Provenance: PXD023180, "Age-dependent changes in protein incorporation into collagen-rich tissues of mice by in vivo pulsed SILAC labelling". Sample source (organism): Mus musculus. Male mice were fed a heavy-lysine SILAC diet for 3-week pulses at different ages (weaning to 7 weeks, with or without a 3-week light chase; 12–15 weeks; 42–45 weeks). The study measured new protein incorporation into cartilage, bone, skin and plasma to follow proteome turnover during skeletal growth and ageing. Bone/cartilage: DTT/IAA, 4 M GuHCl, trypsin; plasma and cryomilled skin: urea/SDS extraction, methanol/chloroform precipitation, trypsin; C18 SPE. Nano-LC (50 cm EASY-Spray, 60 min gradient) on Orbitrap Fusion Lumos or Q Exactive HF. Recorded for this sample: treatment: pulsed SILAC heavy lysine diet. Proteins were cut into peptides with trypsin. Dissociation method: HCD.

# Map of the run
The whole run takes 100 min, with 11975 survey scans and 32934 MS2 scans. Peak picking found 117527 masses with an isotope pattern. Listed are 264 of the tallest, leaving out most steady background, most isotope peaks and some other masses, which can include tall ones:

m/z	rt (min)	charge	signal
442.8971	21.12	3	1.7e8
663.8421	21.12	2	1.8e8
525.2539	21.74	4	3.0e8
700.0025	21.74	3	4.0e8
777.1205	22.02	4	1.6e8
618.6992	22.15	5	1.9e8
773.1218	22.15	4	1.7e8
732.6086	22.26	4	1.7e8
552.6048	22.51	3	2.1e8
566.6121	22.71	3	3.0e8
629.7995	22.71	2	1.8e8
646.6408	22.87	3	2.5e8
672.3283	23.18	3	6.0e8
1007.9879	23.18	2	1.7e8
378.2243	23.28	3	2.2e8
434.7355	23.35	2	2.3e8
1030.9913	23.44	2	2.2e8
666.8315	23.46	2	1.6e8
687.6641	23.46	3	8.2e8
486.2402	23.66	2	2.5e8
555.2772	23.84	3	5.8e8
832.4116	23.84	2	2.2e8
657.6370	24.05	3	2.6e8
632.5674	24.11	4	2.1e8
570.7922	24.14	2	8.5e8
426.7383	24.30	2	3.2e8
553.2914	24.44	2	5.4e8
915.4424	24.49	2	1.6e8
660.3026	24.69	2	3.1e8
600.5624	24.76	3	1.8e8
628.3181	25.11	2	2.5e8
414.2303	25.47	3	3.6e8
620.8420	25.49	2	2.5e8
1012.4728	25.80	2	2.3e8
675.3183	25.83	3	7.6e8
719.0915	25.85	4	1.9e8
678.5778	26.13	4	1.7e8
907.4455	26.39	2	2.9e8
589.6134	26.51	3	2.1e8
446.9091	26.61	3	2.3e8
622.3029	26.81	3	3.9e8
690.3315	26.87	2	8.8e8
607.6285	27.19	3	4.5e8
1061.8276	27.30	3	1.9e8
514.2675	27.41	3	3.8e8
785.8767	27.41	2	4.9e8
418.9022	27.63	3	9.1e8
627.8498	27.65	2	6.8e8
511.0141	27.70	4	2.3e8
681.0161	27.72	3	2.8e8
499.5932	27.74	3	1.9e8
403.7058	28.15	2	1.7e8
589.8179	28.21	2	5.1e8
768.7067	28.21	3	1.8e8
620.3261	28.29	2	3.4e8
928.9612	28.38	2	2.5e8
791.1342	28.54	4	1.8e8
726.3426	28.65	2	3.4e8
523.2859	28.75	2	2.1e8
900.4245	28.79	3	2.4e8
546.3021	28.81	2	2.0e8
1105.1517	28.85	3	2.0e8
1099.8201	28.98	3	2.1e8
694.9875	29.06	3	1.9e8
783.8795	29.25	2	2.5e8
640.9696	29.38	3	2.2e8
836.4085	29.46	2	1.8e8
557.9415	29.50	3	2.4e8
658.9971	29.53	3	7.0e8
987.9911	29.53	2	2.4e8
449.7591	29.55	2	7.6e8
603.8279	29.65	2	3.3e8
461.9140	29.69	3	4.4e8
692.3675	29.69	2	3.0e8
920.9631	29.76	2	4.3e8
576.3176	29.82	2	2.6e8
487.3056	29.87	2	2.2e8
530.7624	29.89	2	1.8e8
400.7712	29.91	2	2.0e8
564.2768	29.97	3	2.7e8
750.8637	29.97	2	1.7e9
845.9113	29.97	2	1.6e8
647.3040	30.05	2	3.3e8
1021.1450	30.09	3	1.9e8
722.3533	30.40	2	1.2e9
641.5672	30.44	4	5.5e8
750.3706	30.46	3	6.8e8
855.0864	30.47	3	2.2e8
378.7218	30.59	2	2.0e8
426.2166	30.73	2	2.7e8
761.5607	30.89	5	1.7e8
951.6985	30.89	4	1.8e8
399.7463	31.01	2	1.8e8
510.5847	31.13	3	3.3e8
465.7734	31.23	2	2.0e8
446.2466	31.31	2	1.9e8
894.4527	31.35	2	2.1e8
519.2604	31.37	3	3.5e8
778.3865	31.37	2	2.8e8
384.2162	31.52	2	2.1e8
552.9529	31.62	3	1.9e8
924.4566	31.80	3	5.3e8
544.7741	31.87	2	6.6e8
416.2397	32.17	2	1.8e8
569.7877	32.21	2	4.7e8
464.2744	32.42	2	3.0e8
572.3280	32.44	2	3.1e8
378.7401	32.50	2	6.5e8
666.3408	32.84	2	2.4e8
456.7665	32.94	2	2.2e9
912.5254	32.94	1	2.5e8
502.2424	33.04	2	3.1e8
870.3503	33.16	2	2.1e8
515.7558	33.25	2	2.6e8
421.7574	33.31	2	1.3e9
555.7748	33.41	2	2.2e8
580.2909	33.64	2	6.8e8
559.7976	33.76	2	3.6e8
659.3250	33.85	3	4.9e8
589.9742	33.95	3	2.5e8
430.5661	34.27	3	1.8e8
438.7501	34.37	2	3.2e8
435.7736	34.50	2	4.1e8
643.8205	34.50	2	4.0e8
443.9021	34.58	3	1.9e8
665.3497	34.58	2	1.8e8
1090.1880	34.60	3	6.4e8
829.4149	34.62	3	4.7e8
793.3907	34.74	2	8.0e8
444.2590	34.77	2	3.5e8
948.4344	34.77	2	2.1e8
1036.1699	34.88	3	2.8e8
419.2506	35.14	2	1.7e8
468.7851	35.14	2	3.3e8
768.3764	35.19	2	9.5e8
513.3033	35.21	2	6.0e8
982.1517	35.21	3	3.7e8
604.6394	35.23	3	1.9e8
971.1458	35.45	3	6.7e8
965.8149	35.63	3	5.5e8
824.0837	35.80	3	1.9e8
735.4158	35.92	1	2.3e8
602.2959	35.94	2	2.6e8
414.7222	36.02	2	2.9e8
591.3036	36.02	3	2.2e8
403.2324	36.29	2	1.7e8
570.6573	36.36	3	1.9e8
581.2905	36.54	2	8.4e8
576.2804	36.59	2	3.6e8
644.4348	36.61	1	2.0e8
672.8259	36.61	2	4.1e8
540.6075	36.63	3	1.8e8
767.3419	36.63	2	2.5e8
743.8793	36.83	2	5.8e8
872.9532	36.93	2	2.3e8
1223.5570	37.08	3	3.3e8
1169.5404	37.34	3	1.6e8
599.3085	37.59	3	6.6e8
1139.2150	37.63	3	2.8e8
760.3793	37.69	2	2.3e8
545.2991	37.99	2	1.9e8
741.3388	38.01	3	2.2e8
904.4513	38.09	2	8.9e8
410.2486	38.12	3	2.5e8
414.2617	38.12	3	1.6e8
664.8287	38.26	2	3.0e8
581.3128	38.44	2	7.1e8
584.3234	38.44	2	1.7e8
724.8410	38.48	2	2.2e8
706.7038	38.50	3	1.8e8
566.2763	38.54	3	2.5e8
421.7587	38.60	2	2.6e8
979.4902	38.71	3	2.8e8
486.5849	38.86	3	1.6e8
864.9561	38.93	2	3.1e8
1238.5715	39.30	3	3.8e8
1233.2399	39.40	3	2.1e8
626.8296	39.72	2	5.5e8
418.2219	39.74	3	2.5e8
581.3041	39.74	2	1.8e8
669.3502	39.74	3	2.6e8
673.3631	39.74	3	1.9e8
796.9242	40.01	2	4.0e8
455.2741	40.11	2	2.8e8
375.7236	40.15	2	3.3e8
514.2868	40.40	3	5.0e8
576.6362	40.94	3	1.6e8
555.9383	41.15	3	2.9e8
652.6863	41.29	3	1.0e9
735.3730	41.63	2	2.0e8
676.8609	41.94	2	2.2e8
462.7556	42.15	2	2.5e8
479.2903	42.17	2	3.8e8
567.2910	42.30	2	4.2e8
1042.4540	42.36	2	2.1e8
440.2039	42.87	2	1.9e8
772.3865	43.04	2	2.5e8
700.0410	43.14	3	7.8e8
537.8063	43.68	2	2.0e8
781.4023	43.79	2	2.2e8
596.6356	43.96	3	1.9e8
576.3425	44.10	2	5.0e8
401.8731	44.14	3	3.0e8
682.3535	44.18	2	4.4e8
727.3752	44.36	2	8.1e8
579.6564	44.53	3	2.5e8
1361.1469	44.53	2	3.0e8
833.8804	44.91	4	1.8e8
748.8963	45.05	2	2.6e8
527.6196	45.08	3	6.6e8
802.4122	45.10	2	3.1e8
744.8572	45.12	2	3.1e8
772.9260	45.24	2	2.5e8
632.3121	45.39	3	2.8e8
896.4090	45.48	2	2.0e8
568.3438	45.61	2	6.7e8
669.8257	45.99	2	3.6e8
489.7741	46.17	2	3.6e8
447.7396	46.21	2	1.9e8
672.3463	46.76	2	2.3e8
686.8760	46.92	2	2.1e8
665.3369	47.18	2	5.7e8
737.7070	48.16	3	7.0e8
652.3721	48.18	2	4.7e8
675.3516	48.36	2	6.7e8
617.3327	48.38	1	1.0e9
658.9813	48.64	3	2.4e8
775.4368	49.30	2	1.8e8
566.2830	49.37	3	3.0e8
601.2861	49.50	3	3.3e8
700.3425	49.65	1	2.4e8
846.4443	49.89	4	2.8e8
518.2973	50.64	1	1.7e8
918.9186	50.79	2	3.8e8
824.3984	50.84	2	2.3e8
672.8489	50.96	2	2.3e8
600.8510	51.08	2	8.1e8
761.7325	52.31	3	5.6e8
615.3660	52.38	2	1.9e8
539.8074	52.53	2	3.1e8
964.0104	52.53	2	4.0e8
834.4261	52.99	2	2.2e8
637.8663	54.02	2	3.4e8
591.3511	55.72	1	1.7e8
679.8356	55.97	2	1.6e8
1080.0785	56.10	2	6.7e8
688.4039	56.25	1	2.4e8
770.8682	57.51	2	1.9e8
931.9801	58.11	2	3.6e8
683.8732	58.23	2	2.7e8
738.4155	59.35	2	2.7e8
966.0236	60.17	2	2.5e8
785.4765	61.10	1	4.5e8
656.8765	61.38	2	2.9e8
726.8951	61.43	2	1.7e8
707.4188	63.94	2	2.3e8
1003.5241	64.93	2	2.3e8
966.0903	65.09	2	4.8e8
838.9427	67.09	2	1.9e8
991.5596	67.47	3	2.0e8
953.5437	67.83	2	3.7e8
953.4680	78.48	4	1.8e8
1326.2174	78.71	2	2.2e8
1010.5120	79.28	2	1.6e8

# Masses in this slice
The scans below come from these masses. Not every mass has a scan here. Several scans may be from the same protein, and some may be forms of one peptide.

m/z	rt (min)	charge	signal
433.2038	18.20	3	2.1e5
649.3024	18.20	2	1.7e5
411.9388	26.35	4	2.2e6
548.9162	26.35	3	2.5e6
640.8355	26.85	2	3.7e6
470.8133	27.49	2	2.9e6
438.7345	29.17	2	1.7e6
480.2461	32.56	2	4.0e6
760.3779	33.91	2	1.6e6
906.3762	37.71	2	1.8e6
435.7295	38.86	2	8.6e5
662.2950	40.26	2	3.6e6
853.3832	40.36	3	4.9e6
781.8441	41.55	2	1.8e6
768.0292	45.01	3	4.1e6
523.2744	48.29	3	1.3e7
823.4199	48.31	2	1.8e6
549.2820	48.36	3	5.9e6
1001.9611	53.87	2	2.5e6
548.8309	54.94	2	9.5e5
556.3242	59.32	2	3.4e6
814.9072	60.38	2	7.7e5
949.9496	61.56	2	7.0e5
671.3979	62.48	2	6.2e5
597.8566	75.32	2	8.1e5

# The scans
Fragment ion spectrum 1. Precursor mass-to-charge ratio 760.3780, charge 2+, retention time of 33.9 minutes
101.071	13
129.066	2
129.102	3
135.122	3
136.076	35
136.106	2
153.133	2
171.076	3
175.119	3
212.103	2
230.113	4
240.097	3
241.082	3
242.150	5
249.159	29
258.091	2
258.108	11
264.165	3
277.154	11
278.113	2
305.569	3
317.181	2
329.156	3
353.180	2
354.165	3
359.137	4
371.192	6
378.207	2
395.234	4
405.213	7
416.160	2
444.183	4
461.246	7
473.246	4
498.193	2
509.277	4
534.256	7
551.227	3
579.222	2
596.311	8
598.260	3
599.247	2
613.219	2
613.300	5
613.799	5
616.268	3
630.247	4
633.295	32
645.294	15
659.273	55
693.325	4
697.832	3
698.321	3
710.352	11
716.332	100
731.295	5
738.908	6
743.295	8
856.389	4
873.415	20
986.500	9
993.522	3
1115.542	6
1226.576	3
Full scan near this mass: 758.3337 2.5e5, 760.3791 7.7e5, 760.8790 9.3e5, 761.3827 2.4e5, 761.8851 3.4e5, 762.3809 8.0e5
Identified fragments:
ion	m/z
imm. Q	101.071
y1-H2O	135.122
imm. Y	136.076
y1-NH3	136.106
y1	153.133
a2	249.159
y2-NH3	264.165
b2	277.154
int(LQE-H2O)	353.180
int(LQE)	371.192
y3-NH3	378.207
y3	395.234
b3	405.213
int(SNNQ)	444.183
y4	509.277
b4	534.256
y5	596.311
y10-H2O++	613.300
y10-H2O++ M+1	613.799
y6-NH3	693.325
y6	710.352
y7-NH3	856.389
y7	873.415
y8	986.500
y9	1115.542
y10-NH3	1226.576
Candidates:
1. YLQEIYNSNNQK[+6.0201] - 0.99
Protein: Fibrinogen gamma chain (Fgg, Q8VCM7)

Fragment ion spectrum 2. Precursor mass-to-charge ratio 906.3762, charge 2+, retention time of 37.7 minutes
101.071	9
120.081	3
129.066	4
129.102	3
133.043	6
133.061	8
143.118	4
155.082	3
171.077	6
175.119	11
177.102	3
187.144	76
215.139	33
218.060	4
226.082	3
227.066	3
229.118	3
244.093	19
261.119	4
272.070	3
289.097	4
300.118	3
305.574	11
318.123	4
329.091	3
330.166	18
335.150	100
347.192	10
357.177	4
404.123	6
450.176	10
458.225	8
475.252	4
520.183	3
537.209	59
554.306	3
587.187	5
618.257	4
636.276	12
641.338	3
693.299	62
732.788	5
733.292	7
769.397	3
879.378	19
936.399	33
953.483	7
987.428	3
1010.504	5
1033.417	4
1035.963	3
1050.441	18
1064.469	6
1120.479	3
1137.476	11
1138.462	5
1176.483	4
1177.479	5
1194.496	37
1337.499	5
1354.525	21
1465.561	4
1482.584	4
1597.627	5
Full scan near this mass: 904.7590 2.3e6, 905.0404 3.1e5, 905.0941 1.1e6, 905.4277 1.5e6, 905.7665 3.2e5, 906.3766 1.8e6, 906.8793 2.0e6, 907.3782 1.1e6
Identified fragments:
ion	m/z
imm. Q	101.071
imm. C(cam)	133.043
y1	175.119
a2	187.144
b2	215.139
int(C[+57.0215]G)	218.060
int(LD)	229.118
int(DQ)	244.093
int(QC[+57.0215])	289.097
y2-NH3	318.123
b3	330.166
y2	335.150
int(LDQ)	357.177
int(DQC[+57.0215])	404.123
y3	450.176
b4	458.225
y4-NH3	520.183
y4	537.209
b5	618.257
y5	636.276
y6	693.299
y13-H2O++	732.788
y13-H2O++ M+1	733.292
y7	879.378
y8	936.399
y9-NH3	1033.417
y9	1050.441
y10	1137.476
b11	1176.483
y11-NH3	1177.479
y11	1194.496
y12-NH3	1337.499
y12	1354.525
y13-NH3	1465.561
y13	1482.584
Candidates:
1. TLDQC[+57.0215]GSNGWGVSDC[+57.0215]R - 0.99
Protein: Lysyl oxidase homolog 4 (Loxl4, Q924C6)

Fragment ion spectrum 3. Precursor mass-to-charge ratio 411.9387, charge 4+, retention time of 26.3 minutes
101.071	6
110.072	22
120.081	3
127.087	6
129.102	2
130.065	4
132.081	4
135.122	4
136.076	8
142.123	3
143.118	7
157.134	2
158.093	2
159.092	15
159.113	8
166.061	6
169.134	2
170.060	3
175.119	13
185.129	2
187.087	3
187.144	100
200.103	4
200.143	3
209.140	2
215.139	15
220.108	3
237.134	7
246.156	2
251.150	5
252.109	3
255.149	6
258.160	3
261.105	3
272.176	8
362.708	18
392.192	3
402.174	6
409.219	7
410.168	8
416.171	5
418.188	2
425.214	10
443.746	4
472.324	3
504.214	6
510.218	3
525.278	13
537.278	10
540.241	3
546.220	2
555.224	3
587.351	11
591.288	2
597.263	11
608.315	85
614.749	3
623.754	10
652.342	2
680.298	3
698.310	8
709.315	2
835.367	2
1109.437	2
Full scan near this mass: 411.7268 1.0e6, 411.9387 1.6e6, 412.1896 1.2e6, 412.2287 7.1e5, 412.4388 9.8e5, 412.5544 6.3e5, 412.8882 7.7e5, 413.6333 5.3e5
Identified fragments:
ion	m/z
imm. H	110.072
imm. Y	136.076
y1-NH3	158.093
imm. W	159.092
y1	175.119
a2	258.160
y10+++	416.171
y7++	418.188
y3	425.214
y4	540.241
y9-H2O++	546.220
y9++	555.224
y5	597.263
y10-H2O++	614.749
y10++	623.754
y11++	680.298
y6	698.310
y7	835.367
y9	1109.437
Candidates:
1. VWLHNC[+57.0215]HTGDSYR - 0.99
Protein: Lysyl oxidase homolog 4 (Loxl4, Q924C6)

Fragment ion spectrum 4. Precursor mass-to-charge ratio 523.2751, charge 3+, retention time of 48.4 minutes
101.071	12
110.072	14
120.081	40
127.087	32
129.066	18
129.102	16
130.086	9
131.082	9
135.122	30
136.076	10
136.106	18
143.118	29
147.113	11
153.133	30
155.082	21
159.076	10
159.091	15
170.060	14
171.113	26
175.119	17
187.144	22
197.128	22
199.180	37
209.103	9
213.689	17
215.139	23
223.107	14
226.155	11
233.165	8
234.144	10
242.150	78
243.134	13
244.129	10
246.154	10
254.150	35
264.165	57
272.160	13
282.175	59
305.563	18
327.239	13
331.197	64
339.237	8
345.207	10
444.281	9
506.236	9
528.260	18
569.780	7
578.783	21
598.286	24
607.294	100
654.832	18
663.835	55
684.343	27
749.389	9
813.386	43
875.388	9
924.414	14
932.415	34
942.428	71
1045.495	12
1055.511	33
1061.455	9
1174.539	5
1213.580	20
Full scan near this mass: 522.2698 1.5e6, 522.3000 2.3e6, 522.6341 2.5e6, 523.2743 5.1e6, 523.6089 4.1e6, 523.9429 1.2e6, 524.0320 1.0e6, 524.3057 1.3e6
Identified fragments: no assignments
Candidates: no peptide assigned

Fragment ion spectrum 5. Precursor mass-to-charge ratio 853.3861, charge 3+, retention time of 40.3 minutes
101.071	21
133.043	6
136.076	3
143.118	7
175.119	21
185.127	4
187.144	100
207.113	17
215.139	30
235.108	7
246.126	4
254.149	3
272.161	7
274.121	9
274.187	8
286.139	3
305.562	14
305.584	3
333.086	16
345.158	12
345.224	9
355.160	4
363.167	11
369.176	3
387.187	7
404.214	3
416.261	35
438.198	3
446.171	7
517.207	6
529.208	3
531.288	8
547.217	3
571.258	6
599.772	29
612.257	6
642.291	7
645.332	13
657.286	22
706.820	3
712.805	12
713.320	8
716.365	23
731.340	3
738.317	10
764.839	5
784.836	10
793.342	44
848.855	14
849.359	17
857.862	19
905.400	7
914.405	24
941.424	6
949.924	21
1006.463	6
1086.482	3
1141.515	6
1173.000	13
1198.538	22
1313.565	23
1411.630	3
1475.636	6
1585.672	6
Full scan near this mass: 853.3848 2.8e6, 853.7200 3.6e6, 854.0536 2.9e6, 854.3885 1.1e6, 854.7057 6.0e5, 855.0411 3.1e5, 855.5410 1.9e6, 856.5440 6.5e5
Identified fragments:
ion	m/z
imm. Q	101.071
imm. C(cam)	133.043
y1	175.119
int(LA)	185.127
a2	187.144
b2	215.139
int(C[+57.0215]L-CO)	246.126
b3-H2O	254.149
b3	272.161
int(C[+57.0215]L)	274.121
y2	274.187
int(LGD)	286.139
int(GDC[+57.0215])	333.086
int(C[+57.0215]LA)	345.158
y3	345.224
b4-H2O	369.176
b4	387.187
y4	416.261
int(LGDC[+57.0215])	446.171
b5-H2O	529.208
y5	531.288
b5	547.217
y10++	571.258
y11++	599.772
b6-H2O	642.291
y6	645.332
y12++	657.286
y13-NH3++	712.805
y7	716.365
b7	731.340
y15-NH3++	784.836
y15++	793.342
y16-H2O++	848.855
y16-H2O++ M+1	849.359
y16++	857.862
y17-H2O++	905.400
y17++	914.405
y18++	949.924
y19++	1006.463
y20++	1086.482
y10	1141.515
y11	1198.538
y12	1313.565
y15	1585.672
Candidates:
1. TLGDC[+57.0215]LALEGSQN[+0.9840]GC[+57.0215]QHANDAAVR - 0.99
Protein: Lysyl oxidase homolog 4 (Loxl4, Q924C6)

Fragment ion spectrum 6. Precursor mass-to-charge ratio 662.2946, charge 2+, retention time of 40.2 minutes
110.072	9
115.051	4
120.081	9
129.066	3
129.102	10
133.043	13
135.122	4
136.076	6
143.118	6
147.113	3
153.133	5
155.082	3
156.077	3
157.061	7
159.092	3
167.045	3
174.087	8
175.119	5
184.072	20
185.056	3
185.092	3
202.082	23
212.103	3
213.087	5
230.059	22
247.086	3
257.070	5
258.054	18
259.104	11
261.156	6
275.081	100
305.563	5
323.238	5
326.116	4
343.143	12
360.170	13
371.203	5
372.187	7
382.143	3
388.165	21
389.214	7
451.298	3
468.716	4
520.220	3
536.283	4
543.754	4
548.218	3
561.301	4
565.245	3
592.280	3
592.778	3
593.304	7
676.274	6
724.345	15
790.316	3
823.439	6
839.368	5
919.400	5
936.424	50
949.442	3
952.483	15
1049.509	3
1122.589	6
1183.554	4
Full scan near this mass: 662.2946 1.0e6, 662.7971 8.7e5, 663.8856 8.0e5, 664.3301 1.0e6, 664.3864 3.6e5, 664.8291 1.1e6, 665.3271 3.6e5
Identified fragments:
ion	m/z
imm. F	120.081
y1-H2O	129.102
a1	133.043
y1	147.113
int(PD-CO)	185.092
int(PD)	213.087
a2	247.086
b2-H2O	257.070
b2-NH3	258.054
y2	261.156
b2	275.081
a3	360.170
y3-H2O	371.203
y3-NH3	372.187
b3	388.165
y3	389.214
y8++	468.716
y4	536.283
int(PDMGF)	548.218
y5	593.304
int(PDMGFQ)	676.274
y6	724.345
y7	839.368
y8-NH3	919.400
y8	936.424
y9	1049.509
Candidates:
1. C[+57.0215]NIPDMGFQNK - 0.99
Protein: Lysyl oxidase homolog 4 (Loxl4, Q924C6)

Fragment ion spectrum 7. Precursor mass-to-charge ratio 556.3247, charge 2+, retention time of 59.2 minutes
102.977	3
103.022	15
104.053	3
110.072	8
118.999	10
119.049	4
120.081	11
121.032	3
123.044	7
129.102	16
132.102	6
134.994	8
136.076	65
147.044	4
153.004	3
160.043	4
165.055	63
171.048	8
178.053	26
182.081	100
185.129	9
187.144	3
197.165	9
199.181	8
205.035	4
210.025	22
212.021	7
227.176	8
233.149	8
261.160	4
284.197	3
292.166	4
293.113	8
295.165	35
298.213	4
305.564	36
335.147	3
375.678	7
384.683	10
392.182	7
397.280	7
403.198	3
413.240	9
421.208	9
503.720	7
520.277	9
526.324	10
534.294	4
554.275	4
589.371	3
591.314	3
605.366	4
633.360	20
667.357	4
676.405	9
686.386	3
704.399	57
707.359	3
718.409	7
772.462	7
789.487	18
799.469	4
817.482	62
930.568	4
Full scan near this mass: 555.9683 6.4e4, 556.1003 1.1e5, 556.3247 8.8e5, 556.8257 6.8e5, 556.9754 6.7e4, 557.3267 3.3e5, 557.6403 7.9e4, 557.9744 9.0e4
Identified fragments:
ion	m/z
imm. Y	136.076
y1	182.081
int(LA)	185.129
int(LL-CO)	199.181
int(LL)	227.176
int(VLA)	284.197
b2	292.166
int(YE)	293.113
y2	295.165
int(LAL)	298.213
int(YEV)	392.182
int(VLAL)	397.280
b3-H2O	403.198
int(EVLA)	413.240
b3	421.208
b4	520.277
a5	605.366
b5	633.360
a6	676.405
b6-H2O	686.386
b6	704.399
a7	789.487
b7-H2O	799.469
b7	817.482
b8	930.568
Candidates:
1. KYEVLALLY - 0.99
Protein: Calsequestrin-1 (Casq1, O09165)

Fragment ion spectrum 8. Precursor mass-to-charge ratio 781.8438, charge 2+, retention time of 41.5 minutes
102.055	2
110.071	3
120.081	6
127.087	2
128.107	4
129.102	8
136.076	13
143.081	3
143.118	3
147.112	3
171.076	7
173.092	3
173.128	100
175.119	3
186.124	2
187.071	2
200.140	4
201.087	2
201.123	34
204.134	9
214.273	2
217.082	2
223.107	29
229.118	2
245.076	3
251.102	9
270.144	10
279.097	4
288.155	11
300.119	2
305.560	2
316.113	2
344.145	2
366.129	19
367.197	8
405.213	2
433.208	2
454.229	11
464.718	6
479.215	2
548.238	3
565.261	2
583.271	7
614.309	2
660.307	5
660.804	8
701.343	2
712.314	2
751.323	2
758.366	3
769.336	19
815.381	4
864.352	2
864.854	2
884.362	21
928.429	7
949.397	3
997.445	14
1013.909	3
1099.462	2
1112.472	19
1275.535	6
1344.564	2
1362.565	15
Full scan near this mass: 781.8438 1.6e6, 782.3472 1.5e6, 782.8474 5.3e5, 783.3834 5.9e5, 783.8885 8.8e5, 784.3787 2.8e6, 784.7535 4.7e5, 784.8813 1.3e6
Identified fragments:
ion	m/z
imm. E	102.055
y1-H2O	129.102
imm. Y	136.076
y1	147.112
a2	173.128
y2-H2O	186.124
int(GE)	187.071
b2	201.123
y2	204.134
int(ES)	217.082
int(SY-CO)	223.107
int(DL)	229.118
int(SY)	251.102
b3-H2O	270.144
int(YD)	279.097
b3	288.155
int(GEE)	316.113
int(DLD)	344.145
int(SYD)	366.129
y3	367.197
b4-H2O	433.208
y4	454.229
int(ISYD)	479.215
b5-H2O	548.238
y5-H2O	565.261
y5	583.271
y6	712.314
y7-H2O	751.323
y7	769.336
y8	884.362
y9	997.445
y10	1112.472
y11	1275.535
y12-H2O	1344.564
y12	1362.565
Candidates:
1. SISYDLDGEESYGK - 0.99
Protein: Fin bud initiation factor homolog (Fibin, Q9CQS3)

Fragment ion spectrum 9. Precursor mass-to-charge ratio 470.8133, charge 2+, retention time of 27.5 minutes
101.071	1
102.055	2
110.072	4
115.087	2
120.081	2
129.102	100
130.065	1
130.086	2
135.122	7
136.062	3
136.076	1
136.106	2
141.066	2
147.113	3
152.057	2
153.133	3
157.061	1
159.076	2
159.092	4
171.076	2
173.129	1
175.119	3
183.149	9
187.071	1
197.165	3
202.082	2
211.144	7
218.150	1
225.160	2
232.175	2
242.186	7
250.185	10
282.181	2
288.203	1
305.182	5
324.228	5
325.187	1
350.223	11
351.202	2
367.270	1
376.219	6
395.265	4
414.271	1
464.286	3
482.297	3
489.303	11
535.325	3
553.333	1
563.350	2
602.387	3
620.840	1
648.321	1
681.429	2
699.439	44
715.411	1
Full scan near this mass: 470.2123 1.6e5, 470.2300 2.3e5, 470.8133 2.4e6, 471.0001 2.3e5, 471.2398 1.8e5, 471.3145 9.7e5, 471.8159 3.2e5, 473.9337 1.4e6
Identified fragments:
ion	m/z
y1-H2O	129.102
y1-NH3	130.086
y1	147.113
y2	218.150
b2-NH3	225.160
b2	242.186
y3	305.182
int(PIL)	324.228
y7++	350.223
y4	376.219
int(PILA)	395.265
y8++	414.271
int(PILAS)	482.297
y5	489.303
int(PILASA)	553.333
y6	602.387
y7-H2O	681.429
y7	699.439
Candidates:
1. LKPILASAK - 0.99
Protein: Lysyl oxidase homolog 4 (Loxl4, Q924C6)

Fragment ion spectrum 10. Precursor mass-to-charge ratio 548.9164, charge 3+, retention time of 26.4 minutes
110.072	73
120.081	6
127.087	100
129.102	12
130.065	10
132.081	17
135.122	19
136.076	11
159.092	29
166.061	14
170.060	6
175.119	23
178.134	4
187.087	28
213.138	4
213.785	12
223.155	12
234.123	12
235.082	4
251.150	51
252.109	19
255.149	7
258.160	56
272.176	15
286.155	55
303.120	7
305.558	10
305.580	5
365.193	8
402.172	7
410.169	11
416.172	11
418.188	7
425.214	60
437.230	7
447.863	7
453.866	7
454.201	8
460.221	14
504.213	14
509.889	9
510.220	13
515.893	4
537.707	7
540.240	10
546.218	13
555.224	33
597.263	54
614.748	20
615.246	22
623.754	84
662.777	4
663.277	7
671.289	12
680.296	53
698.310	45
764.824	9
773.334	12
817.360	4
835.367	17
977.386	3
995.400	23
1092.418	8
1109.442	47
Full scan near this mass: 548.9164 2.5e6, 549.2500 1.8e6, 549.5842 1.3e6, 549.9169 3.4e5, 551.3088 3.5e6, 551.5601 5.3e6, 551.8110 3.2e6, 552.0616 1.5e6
The same neutral mass as scan 3, at another charge and at about the same time. Shared peaks include that scan's y6, y7, y7++, y9, y9++, y10++, y10+++ and y11++.
Identified fragments:
ion	m/z
imm. H	110.072
imm. Y	136.076
imm. W	159.092
y1	175.119
int(LH-CO)	223.155
int(LH)	251.150
int(HN)	252.109
a2	258.160
b2	286.155
int(LHN)	365.193
y10+++	416.172
y7++	418.188
y3	425.214
int(WLH)	437.230
y11+++	453.866
y11+++ M+1	454.201
y12+++	515.893
y4	540.240
y9-H2O++	546.218
y9++	555.224
y5	597.263
y10-H2O++	614.748
y10-NH3++	615.246
y10++	623.754
y11-H2O++	671.289
y11++	680.296
y6	698.310
y12-NH3++	764.824
y12++	773.334
y7-H2O	817.360
y7	835.367
y8-H2O	977.386
y8	995.400
y9-NH3	1092.418
y9	1109.442
Candidates:
1. VWLHNC[+57.0215]HTGDSYR - 0.99
Protein: Lysyl oxidase homolog 4 (Loxl4, Q924C6)

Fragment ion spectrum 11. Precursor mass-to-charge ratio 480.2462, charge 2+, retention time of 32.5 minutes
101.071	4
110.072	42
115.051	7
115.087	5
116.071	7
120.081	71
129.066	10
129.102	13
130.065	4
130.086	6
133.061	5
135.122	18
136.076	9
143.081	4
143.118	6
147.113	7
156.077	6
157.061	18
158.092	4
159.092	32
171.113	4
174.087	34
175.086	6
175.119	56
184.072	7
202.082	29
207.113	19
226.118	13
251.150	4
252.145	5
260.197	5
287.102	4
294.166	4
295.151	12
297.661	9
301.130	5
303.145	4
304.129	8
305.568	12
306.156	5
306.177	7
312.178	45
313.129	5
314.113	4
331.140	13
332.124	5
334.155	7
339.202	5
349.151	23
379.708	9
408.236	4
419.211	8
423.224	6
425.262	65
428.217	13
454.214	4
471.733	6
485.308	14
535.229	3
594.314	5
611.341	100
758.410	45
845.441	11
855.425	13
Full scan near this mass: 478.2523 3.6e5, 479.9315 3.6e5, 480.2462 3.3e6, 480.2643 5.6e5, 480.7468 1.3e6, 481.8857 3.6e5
Identified fragments:
ion	m/z
imm. H	110.072
imm. F	120.081
y1-NH3	158.092
imm. W	159.092
a2	174.087
y1	175.119
b2-H2O	184.072
b2	202.082
int(IH)	251.150
y2-H2O	294.166
y2-NH3	295.151
y4-NH3++	297.661
y4++	306.177
y2	312.178
b3-H2O	331.140
b3-NH3	332.124
int(FW)	334.155
b3	349.151
y5++	379.708
y3-NH3	408.236
y6++	423.224
y3	425.262
parent-NH3++	471.733
b4	535.229
y4-NH3	594.314
y4	611.341
y5	758.410
y6	845.441
Candidates:
1. NSFWIHR - 0.99
Protein: Lysyl oxidase homolog 4 (Loxl4, Q924C6)

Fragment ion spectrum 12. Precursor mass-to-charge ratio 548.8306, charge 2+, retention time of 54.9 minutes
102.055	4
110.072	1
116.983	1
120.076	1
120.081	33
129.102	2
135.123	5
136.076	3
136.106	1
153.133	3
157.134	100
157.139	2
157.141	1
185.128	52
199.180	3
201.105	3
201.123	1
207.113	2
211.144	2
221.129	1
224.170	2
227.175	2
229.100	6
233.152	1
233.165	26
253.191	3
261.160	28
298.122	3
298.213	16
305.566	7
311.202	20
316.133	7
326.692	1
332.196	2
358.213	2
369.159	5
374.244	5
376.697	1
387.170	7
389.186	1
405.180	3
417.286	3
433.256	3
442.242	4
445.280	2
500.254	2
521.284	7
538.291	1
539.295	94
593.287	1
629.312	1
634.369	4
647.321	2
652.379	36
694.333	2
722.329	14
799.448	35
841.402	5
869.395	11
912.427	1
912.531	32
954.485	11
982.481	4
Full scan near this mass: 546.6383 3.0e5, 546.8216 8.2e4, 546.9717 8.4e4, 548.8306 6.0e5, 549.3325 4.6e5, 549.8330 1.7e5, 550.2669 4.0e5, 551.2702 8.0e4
Identified fragments:
ion	m/z
imm. F	120.081
y1-H2O	135.123
y1-NH3	136.106
y1	153.133
a2	157.134
b2	185.128
int(IL-CO)	199.180
int(PM-CO)	201.105
int(LP)	211.144
y2	224.170
int(IL)	227.175
int(PM)	229.100
int(LF-CO)	233.165
int(LF)	261.160
int(PMS-H2O)	298.122
b3	298.213
y3	311.202
int(PMS)	316.133
y6++	326.692
int(FLP)	358.213
int(ILF)	374.244
int(PMSA)	387.170
a4	417.286
y4	442.242
b4	445.280
y5-H2O	521.284
y5	539.295
y6-H2O	634.369
y6	652.379
y7	799.448
y8	912.531
Candidates:
1. AILFLPMSAK[+6.0201] - 0.99
Protein: Fibroblast growth factor 2 (Fgf2, P15655)

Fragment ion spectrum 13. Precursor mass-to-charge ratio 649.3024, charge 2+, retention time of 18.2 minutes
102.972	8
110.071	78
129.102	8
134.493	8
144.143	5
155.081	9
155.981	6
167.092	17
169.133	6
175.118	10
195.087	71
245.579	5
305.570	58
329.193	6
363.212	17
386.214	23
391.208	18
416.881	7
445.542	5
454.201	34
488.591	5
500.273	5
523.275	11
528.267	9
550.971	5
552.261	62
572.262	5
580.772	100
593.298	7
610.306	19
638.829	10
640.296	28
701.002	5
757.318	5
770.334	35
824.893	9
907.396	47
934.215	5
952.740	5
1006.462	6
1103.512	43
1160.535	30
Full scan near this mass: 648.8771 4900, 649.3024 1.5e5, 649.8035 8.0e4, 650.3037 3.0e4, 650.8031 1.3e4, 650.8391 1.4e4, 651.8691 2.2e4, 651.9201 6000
Identified fragments:
ion	m/z
imm. H	110.071
int(GP)	155.081
a2	167.092
y1	175.118
b2	195.087
y3	329.193
a4	363.212
y4	386.214
b4	391.208
y8++	454.201
a5	500.273
y5	523.275
b5	528.267
y10++	552.261
y11-NH3++	572.262
y11++	580.772
y6	610.306
parent-H2O++	640.296
b7-H2O	757.318
y7	770.334
y8	907.396
y9	1006.462
y10	1103.512
y11	1160.535
Candidates:
1. HGPVHC[+57.0215]SHGPGR - 0.99
Protein: Lysyl oxidase homolog 4 (Loxl4, Q924C6)

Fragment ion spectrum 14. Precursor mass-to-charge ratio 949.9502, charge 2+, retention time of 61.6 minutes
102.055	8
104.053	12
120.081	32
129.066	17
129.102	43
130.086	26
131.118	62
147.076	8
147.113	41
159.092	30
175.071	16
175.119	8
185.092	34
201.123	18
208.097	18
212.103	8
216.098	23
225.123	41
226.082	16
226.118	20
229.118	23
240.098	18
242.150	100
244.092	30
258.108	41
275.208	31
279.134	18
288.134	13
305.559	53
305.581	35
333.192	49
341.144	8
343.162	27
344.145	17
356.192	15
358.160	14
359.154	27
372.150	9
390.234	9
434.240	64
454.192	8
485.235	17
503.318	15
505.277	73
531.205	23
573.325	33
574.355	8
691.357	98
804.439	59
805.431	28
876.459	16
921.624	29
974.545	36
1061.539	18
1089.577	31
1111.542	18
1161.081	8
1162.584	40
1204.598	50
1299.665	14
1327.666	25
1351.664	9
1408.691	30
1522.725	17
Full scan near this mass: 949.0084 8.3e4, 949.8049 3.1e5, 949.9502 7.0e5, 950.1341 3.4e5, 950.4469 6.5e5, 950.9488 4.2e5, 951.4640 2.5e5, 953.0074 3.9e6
Identified fragments:
ion	m/z
imm. F	120.081
y1-H2O	129.102
y1-NH3	130.086
a2	147.076
y1	147.113
imm. W	159.092
b2	175.071
int(TN)	216.098
b3-H2O	258.108
int(TW)	288.134
y2	333.192
b4-H2O	359.154
y3	434.240
y4	505.277
b6-NH3	531.205
y5	691.357
y6	804.439
y8	974.545
y9	1089.577
y10	1204.598
y11	1351.664
y12	1408.691
y13	1522.725
Candidates:
1. SSTTNGFDDGIIWATWK - 0.99
Protein: Fibrinogen gamma chain (Fgg, Q8VCM7)

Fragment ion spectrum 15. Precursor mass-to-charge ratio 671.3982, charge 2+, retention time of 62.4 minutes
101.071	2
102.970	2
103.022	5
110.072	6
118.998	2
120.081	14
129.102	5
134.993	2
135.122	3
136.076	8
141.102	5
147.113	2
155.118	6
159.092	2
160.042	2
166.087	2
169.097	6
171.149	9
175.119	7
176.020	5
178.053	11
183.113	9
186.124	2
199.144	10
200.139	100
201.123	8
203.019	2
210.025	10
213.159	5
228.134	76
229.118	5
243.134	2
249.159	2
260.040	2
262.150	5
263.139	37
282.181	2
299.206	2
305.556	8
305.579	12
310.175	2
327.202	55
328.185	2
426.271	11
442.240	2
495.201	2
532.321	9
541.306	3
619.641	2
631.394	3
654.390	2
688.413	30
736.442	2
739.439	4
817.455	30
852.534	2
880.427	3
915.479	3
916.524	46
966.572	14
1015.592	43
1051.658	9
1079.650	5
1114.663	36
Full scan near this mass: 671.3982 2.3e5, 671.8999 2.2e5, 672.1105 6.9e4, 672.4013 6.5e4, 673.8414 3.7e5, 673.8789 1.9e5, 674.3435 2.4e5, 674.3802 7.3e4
Identified fragments:
ion	m/z
imm. F	120.081
y1	166.087
int(VV-CO)	171.149
int(VV)	199.144
a2	200.139
int(VE-CO)	201.123
int(IV)	213.159
b2	228.134
int(VE)	229.118
y2	263.139
a3	299.206
b3-NH3	310.175
b3	327.202
int(VVE)	328.185
b4	426.271
int(EGVR)	442.240
y4	532.321
y5	631.394
y6	688.413
y7	817.455
y8	916.524
b9	966.572
y9	1015.592
a10	1051.658
b10	1079.650
y10	1114.663
Candidates:
1. NIVVVEGVRIPF - 0.99
Protein: Trifunctional enzyme subunit beta, mitochondrial (Hadhb, Q99JY0)

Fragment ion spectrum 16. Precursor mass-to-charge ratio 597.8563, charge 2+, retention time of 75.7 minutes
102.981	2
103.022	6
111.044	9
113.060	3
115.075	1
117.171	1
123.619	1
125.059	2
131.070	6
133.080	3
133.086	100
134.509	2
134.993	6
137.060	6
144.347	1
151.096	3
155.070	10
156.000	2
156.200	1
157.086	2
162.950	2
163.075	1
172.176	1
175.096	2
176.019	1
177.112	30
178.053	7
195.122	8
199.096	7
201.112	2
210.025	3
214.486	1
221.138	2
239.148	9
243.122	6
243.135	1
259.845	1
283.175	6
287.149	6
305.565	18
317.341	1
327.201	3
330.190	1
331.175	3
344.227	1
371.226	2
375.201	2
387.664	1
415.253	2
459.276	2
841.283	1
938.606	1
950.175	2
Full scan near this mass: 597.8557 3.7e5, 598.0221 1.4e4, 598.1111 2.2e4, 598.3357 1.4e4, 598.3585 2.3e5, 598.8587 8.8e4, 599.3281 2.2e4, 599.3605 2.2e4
Identified fragments: no assignments
Candidates: not identified

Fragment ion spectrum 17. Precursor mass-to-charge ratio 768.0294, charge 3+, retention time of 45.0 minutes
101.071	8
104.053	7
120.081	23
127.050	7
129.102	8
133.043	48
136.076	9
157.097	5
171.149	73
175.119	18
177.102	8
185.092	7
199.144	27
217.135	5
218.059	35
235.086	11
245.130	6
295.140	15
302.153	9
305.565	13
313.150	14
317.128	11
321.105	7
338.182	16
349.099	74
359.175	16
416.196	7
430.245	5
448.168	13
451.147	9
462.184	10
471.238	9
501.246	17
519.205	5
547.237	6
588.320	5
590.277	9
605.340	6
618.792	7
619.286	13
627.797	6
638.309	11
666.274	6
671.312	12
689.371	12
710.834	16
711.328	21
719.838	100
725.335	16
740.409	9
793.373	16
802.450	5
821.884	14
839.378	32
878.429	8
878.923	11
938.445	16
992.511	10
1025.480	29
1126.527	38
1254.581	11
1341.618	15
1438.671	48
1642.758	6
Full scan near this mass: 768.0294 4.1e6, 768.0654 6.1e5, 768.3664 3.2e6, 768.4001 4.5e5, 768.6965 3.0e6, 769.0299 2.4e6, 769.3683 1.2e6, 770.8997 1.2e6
Identified fragments:
ion	m/z
imm. Q	101.071
imm. M	104.053
imm. F	120.081
imm. C(cam)	133.043
imm. Y	136.076
int(PS-CO)	157.097
a2	171.149
y1	175.119
int(PS)	185.092
b2	199.144
int(ML-CO)	217.135
int(C[+57.0215]G)	218.059
int(ML)	245.130
int(PSQ-H2O)	295.140
int(GML)	302.153
int(PSQ)	313.150
int(VC[+57.0215]G)	317.128
y2	338.182
int(C[+57.0215]GM)	349.099
b3	359.175
b4	416.196
int(VC[+57.0215]GM)	448.168
int(C[+57.0215]GML)	462.184
y3	501.246
b5	547.237
y10-H2O++	618.792
y10-NH3++	619.286
y10++	627.797
y4	638.309
y11++	671.312
y12-H2O++	710.834
y12-NH3++	711.328
y12++	719.838
y5	725.335
y13++	793.373
y14++	821.884
y6	839.378
y15++	878.429
y15++ M+1	878.923
y7	938.445
y8	1025.480
y9	1126.527
y10	1254.581
y11	1341.618
y12	1438.671
y14	1642.758
Candidates:
1. VVC[+57.0215]GMLGFPSQTSVNSHYYR - 0.99
Protein: Lysyl oxidase homolog 4 (Loxl4, Q924C6)

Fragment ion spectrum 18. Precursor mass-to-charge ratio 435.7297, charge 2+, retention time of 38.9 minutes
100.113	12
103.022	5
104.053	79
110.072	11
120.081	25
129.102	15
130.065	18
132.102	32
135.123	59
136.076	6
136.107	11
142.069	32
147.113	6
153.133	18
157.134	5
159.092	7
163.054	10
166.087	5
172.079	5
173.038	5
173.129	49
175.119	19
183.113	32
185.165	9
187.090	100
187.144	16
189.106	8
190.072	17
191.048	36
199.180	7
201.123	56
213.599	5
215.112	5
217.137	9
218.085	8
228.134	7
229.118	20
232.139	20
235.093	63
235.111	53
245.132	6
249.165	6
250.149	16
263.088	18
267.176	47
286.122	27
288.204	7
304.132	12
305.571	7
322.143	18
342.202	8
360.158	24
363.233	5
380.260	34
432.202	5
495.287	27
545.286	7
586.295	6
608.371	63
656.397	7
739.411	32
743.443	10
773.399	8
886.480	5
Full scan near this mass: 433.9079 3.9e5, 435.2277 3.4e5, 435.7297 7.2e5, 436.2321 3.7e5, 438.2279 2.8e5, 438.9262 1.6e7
Identified fragments:
ion	m/z
imm. M	104.053
y1-H2O	135.123
y1-NH3	136.107
y1	153.133
a2	235.093
y2-H2O	249.165
y2-NH3	250.149
b2	263.088
y2	267.176
int(LDL)	342.202
int(MLD)	360.158
y3-NH3	363.233
y3	380.260
y4	495.287
y5	608.371
y6	739.411
Candidates:
1. MMLDLNK[+6.0201] - 0.99
Protein: Trifunctional enzyme subunit beta, mitochondrial (Hadhb, Q99JY0)

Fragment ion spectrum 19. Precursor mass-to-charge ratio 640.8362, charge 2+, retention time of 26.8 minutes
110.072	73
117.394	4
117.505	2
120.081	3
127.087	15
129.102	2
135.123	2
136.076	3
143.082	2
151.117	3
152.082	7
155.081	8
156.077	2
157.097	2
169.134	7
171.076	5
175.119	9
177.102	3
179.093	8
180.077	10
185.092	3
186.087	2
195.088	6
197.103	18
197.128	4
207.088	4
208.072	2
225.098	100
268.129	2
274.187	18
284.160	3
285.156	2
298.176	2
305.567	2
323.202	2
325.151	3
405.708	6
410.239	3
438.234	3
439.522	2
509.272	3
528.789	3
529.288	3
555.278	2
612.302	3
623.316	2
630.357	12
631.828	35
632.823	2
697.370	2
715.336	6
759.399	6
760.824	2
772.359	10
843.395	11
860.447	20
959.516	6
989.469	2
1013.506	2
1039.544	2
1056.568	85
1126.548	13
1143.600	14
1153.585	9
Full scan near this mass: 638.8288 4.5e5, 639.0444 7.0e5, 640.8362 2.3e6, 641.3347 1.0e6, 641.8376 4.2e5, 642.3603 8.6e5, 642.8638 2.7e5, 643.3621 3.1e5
Identified fragments:
ion	m/z
imm. H	110.072
int(SP-CO)	157.097
int(PV-CO)	169.134
y1	175.119
int(SP)	185.092
a2	197.103
int(PV)	197.128
b2-H2O	207.088
b2	225.098
y2	274.187
int(SPV)	284.160
int(PVT)	298.176
y10++	528.789
y10++ M+1	529.288
int(PVTEGA)	555.278
y6	630.357
parent-H2O++	631.828
y7	759.399
y8	860.447
y9	959.516
b10-H2O	989.469
y10-NH3	1039.544
y10	1056.568
y11	1143.600
Candidates:
1. HSPVTEGAVEVR - 0.99
Protein: Lysyl oxidase homolog 4 (Loxl4, Q924C6)

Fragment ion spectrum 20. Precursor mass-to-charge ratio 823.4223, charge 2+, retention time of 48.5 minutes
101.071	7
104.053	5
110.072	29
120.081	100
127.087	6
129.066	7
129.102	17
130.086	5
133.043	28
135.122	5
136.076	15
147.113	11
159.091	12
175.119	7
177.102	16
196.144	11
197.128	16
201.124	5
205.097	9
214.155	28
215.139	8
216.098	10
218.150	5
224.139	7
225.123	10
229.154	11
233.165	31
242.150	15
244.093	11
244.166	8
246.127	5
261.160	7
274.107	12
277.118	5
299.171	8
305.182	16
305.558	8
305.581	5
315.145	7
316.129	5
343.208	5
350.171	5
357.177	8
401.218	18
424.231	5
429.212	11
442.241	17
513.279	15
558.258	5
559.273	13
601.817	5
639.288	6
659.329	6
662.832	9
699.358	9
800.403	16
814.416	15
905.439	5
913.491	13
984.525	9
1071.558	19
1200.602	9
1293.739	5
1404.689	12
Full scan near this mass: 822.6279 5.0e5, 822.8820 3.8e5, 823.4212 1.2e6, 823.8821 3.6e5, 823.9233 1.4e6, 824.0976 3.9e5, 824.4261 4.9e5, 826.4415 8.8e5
Identified fragments:
ion	m/z
a1	101.071
imm. H	110.072
imm. F	120.081
y1-H2O	129.102
y1-NH3	130.086
y1	147.113
imm. W	159.091
int(GF-CO)	177.102
int(LT-H2O)	197.128
y2-NH3	201.124
int(GF)	205.097
a2	214.155
int(LT)	215.139
y2	218.150
b2-H2O	224.139
b2-NH3	225.123
b2	242.150
int(FE)	277.118
b3	299.171
y3	305.182
int(LTW)	401.218
y4-H2O	424.231
b4-NH3	429.212
y4	442.241
y5	513.279
b5-NH3	558.258
y6	699.358
y7	800.403
parent-H2O++	814.416
y8	913.491
y9	984.525
y10	1071.558
y11	1200.602
y13	1404.689
Candidates:
1. QLGFESALTWAHSAK - 0.99
Protein: Lysyl oxidase homolog 4 (Loxl4, Q924C6)

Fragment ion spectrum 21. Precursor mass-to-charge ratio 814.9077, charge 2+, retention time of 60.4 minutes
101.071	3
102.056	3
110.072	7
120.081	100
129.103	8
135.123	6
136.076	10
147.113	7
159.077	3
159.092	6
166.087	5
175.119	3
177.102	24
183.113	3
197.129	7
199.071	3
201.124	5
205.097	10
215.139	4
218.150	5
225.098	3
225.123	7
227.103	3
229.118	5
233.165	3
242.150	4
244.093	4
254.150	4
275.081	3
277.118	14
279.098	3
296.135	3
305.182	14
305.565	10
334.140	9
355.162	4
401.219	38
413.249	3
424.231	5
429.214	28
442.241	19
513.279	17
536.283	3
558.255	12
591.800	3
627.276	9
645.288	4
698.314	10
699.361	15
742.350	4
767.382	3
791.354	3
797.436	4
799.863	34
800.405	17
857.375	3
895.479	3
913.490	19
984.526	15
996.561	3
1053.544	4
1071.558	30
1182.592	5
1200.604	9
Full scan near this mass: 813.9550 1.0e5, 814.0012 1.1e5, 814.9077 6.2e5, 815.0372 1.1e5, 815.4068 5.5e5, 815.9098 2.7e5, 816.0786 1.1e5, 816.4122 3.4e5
Compared with scan 20, this peptide measures about 17.03 Da lighter. Shared peaks include that scan's y4, y5, y6, y7, y8, y9, y10 and y11. Shifted by that mass: that scan's b2 to 225.123.
Identified fragments:
ion	m/z
imm. Q	101.071
imm. E	102.056
imm. H	110.072
imm. F	120.081
y1-H2O	129.103
y1	147.113
int(SA)	159.077
imm. W	159.092
int(GF-CO)	177.102
a2	197.129
y2-NH3	201.124
int(GF)	205.097
int(LT)	215.139
y2	218.150
int(HS)	225.098
b2	225.123
a3	254.150
int(FE)	277.118
int(AHS)	296.135
y3	305.182
int(GFE)	334.140
a4	401.219
y4-H2O	424.231
b4	429.214
y4	442.241
y5	513.279
y10++	536.283
b5	558.255
y11-H2O++	591.800
b6-H2O	627.276
b6	645.288
b7-H2O	698.314
y6	699.361
y7	800.405
y8-H2O	895.479
y8	913.490
y9	984.526
y10-H2O	1053.544
y10	1071.558
y11-H2O	1182.592
y11	1200.604
Candidates:
1. [-17.0265]-QLGFESALTWAHSAK - 0.99
Protein: Lysyl oxidase homolog 4 (Loxl4, Q924C6)

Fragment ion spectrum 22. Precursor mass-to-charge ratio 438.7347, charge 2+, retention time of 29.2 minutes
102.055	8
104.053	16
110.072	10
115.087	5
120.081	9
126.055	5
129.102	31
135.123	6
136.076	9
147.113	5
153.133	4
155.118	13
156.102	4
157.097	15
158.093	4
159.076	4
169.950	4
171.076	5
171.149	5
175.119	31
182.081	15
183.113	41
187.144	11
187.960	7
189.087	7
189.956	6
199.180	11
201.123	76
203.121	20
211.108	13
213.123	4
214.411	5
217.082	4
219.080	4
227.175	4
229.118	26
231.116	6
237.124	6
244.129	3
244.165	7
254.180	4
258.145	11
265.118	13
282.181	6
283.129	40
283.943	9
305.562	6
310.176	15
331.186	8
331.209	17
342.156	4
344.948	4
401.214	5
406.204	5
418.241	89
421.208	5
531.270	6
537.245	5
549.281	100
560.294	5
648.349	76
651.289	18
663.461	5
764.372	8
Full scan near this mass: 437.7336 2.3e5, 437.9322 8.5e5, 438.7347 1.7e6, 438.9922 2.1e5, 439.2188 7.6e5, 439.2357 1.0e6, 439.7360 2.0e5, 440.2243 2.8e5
Identified fragments:
ion	m/z
a1	102.055
imm. M	104.053
int(GV-CO)	129.102
int(GV)	157.097
y1-NH3	158.093
y1	175.119
a2	201.123
int(VM-CO)	203.121
b2-H2O	211.108
int(MS)	219.080
b2	229.118
int(VM)	231.116
int(SGV)	244.129
b3-H2O	310.176
y3	331.209
y4-NH3	401.214
y4	418.241
y5-H2O	531.270
y5	549.281
y6	648.349
Candidates:
1. EVVMSGVR - 0.99
Protein: Lysyl oxidase homolog 4 (Loxl4, Q924C6) (or a close relative)

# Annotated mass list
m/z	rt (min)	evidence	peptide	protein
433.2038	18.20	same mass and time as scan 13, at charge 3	HGPVHC[+57.0215]SHGPGR	Loxl4
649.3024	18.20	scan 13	HGPVHC[+57.0215]SHGPGR	Loxl4
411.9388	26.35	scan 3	VWLHNC[+57.0215]HTGDSYR	Loxl4
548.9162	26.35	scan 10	VWLHNC[+57.0215]HTGDSYR	Loxl4
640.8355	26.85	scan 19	HSPVTEGAVEVR	Loxl4
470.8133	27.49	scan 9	LKPILASAK	Loxl4
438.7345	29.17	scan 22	EVVMSGVR	Loxl4 (or a close relative)
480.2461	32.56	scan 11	NSFWIHR	Loxl4
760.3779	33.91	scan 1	YLQEIYNSNNQK[+6.0201]	Fgg
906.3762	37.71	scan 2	TLDQC[+57.0215]GSNGWGVSDC[+57.0215]R	Loxl4
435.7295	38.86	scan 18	MMLDLNK[+6.0201]	Hadhb
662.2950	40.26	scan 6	C[+57.0215]NIPDMGFQNK	Loxl4
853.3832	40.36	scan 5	TLGDC[+57.0215]LALEGSQN[+0.9840]GC[+57.0215]QHANDAAVR	Loxl4
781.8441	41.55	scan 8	SISYDLDGEESYGK	Fibin
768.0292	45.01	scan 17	VVC[+57.0215]GMLGFPSQTSVNSHYYR	Loxl4
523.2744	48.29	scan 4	no label	-
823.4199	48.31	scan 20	QLGFESALTWAHSAK	Loxl4
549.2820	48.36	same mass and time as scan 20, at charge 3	QLGFESALTWAHSAK	Loxl4
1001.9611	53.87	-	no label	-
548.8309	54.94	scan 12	AILFLPMSAK[+6.0201]	Fgf2
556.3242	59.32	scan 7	KYEVLALLY	Casq1
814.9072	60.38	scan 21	[-17.0265]-QLGFESALTWAHSAK	Loxl4
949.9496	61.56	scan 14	SSTTNGFDDGIIWATWK	Fgg
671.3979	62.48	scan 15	NIVVVEGVRIPF	Hadhb
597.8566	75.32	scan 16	no label	-

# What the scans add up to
- Scans 1 and 14: 2 peptides of Fibrinogen gamma chain (Fgg, Q8VCM7). These scans cover residues 134-145 and 382-398 of its 436 residues.
- Scans 2, 3, 5, 6, 9, 10, 11, 13, 17, 19, 20, 21 and 22: 11 peptides of Lysyl oxidase homolog 4 (Loxl4, Q924C6). These scans cover residues 74-88, 109-124, 162-170, 172-183, 203-222, 243-249, 387-421, 490-497, 511-522 and 727-739 of its 757 residues. 1 of the peptides could also come from a close relative.
- Scans 15 and 18: 2 peptides of Trifunctional enzyme subunit beta, mitochondrial (Hadhb, Q99JY0). These scans cover residues 54-65 and 183-189 of its 475 residues.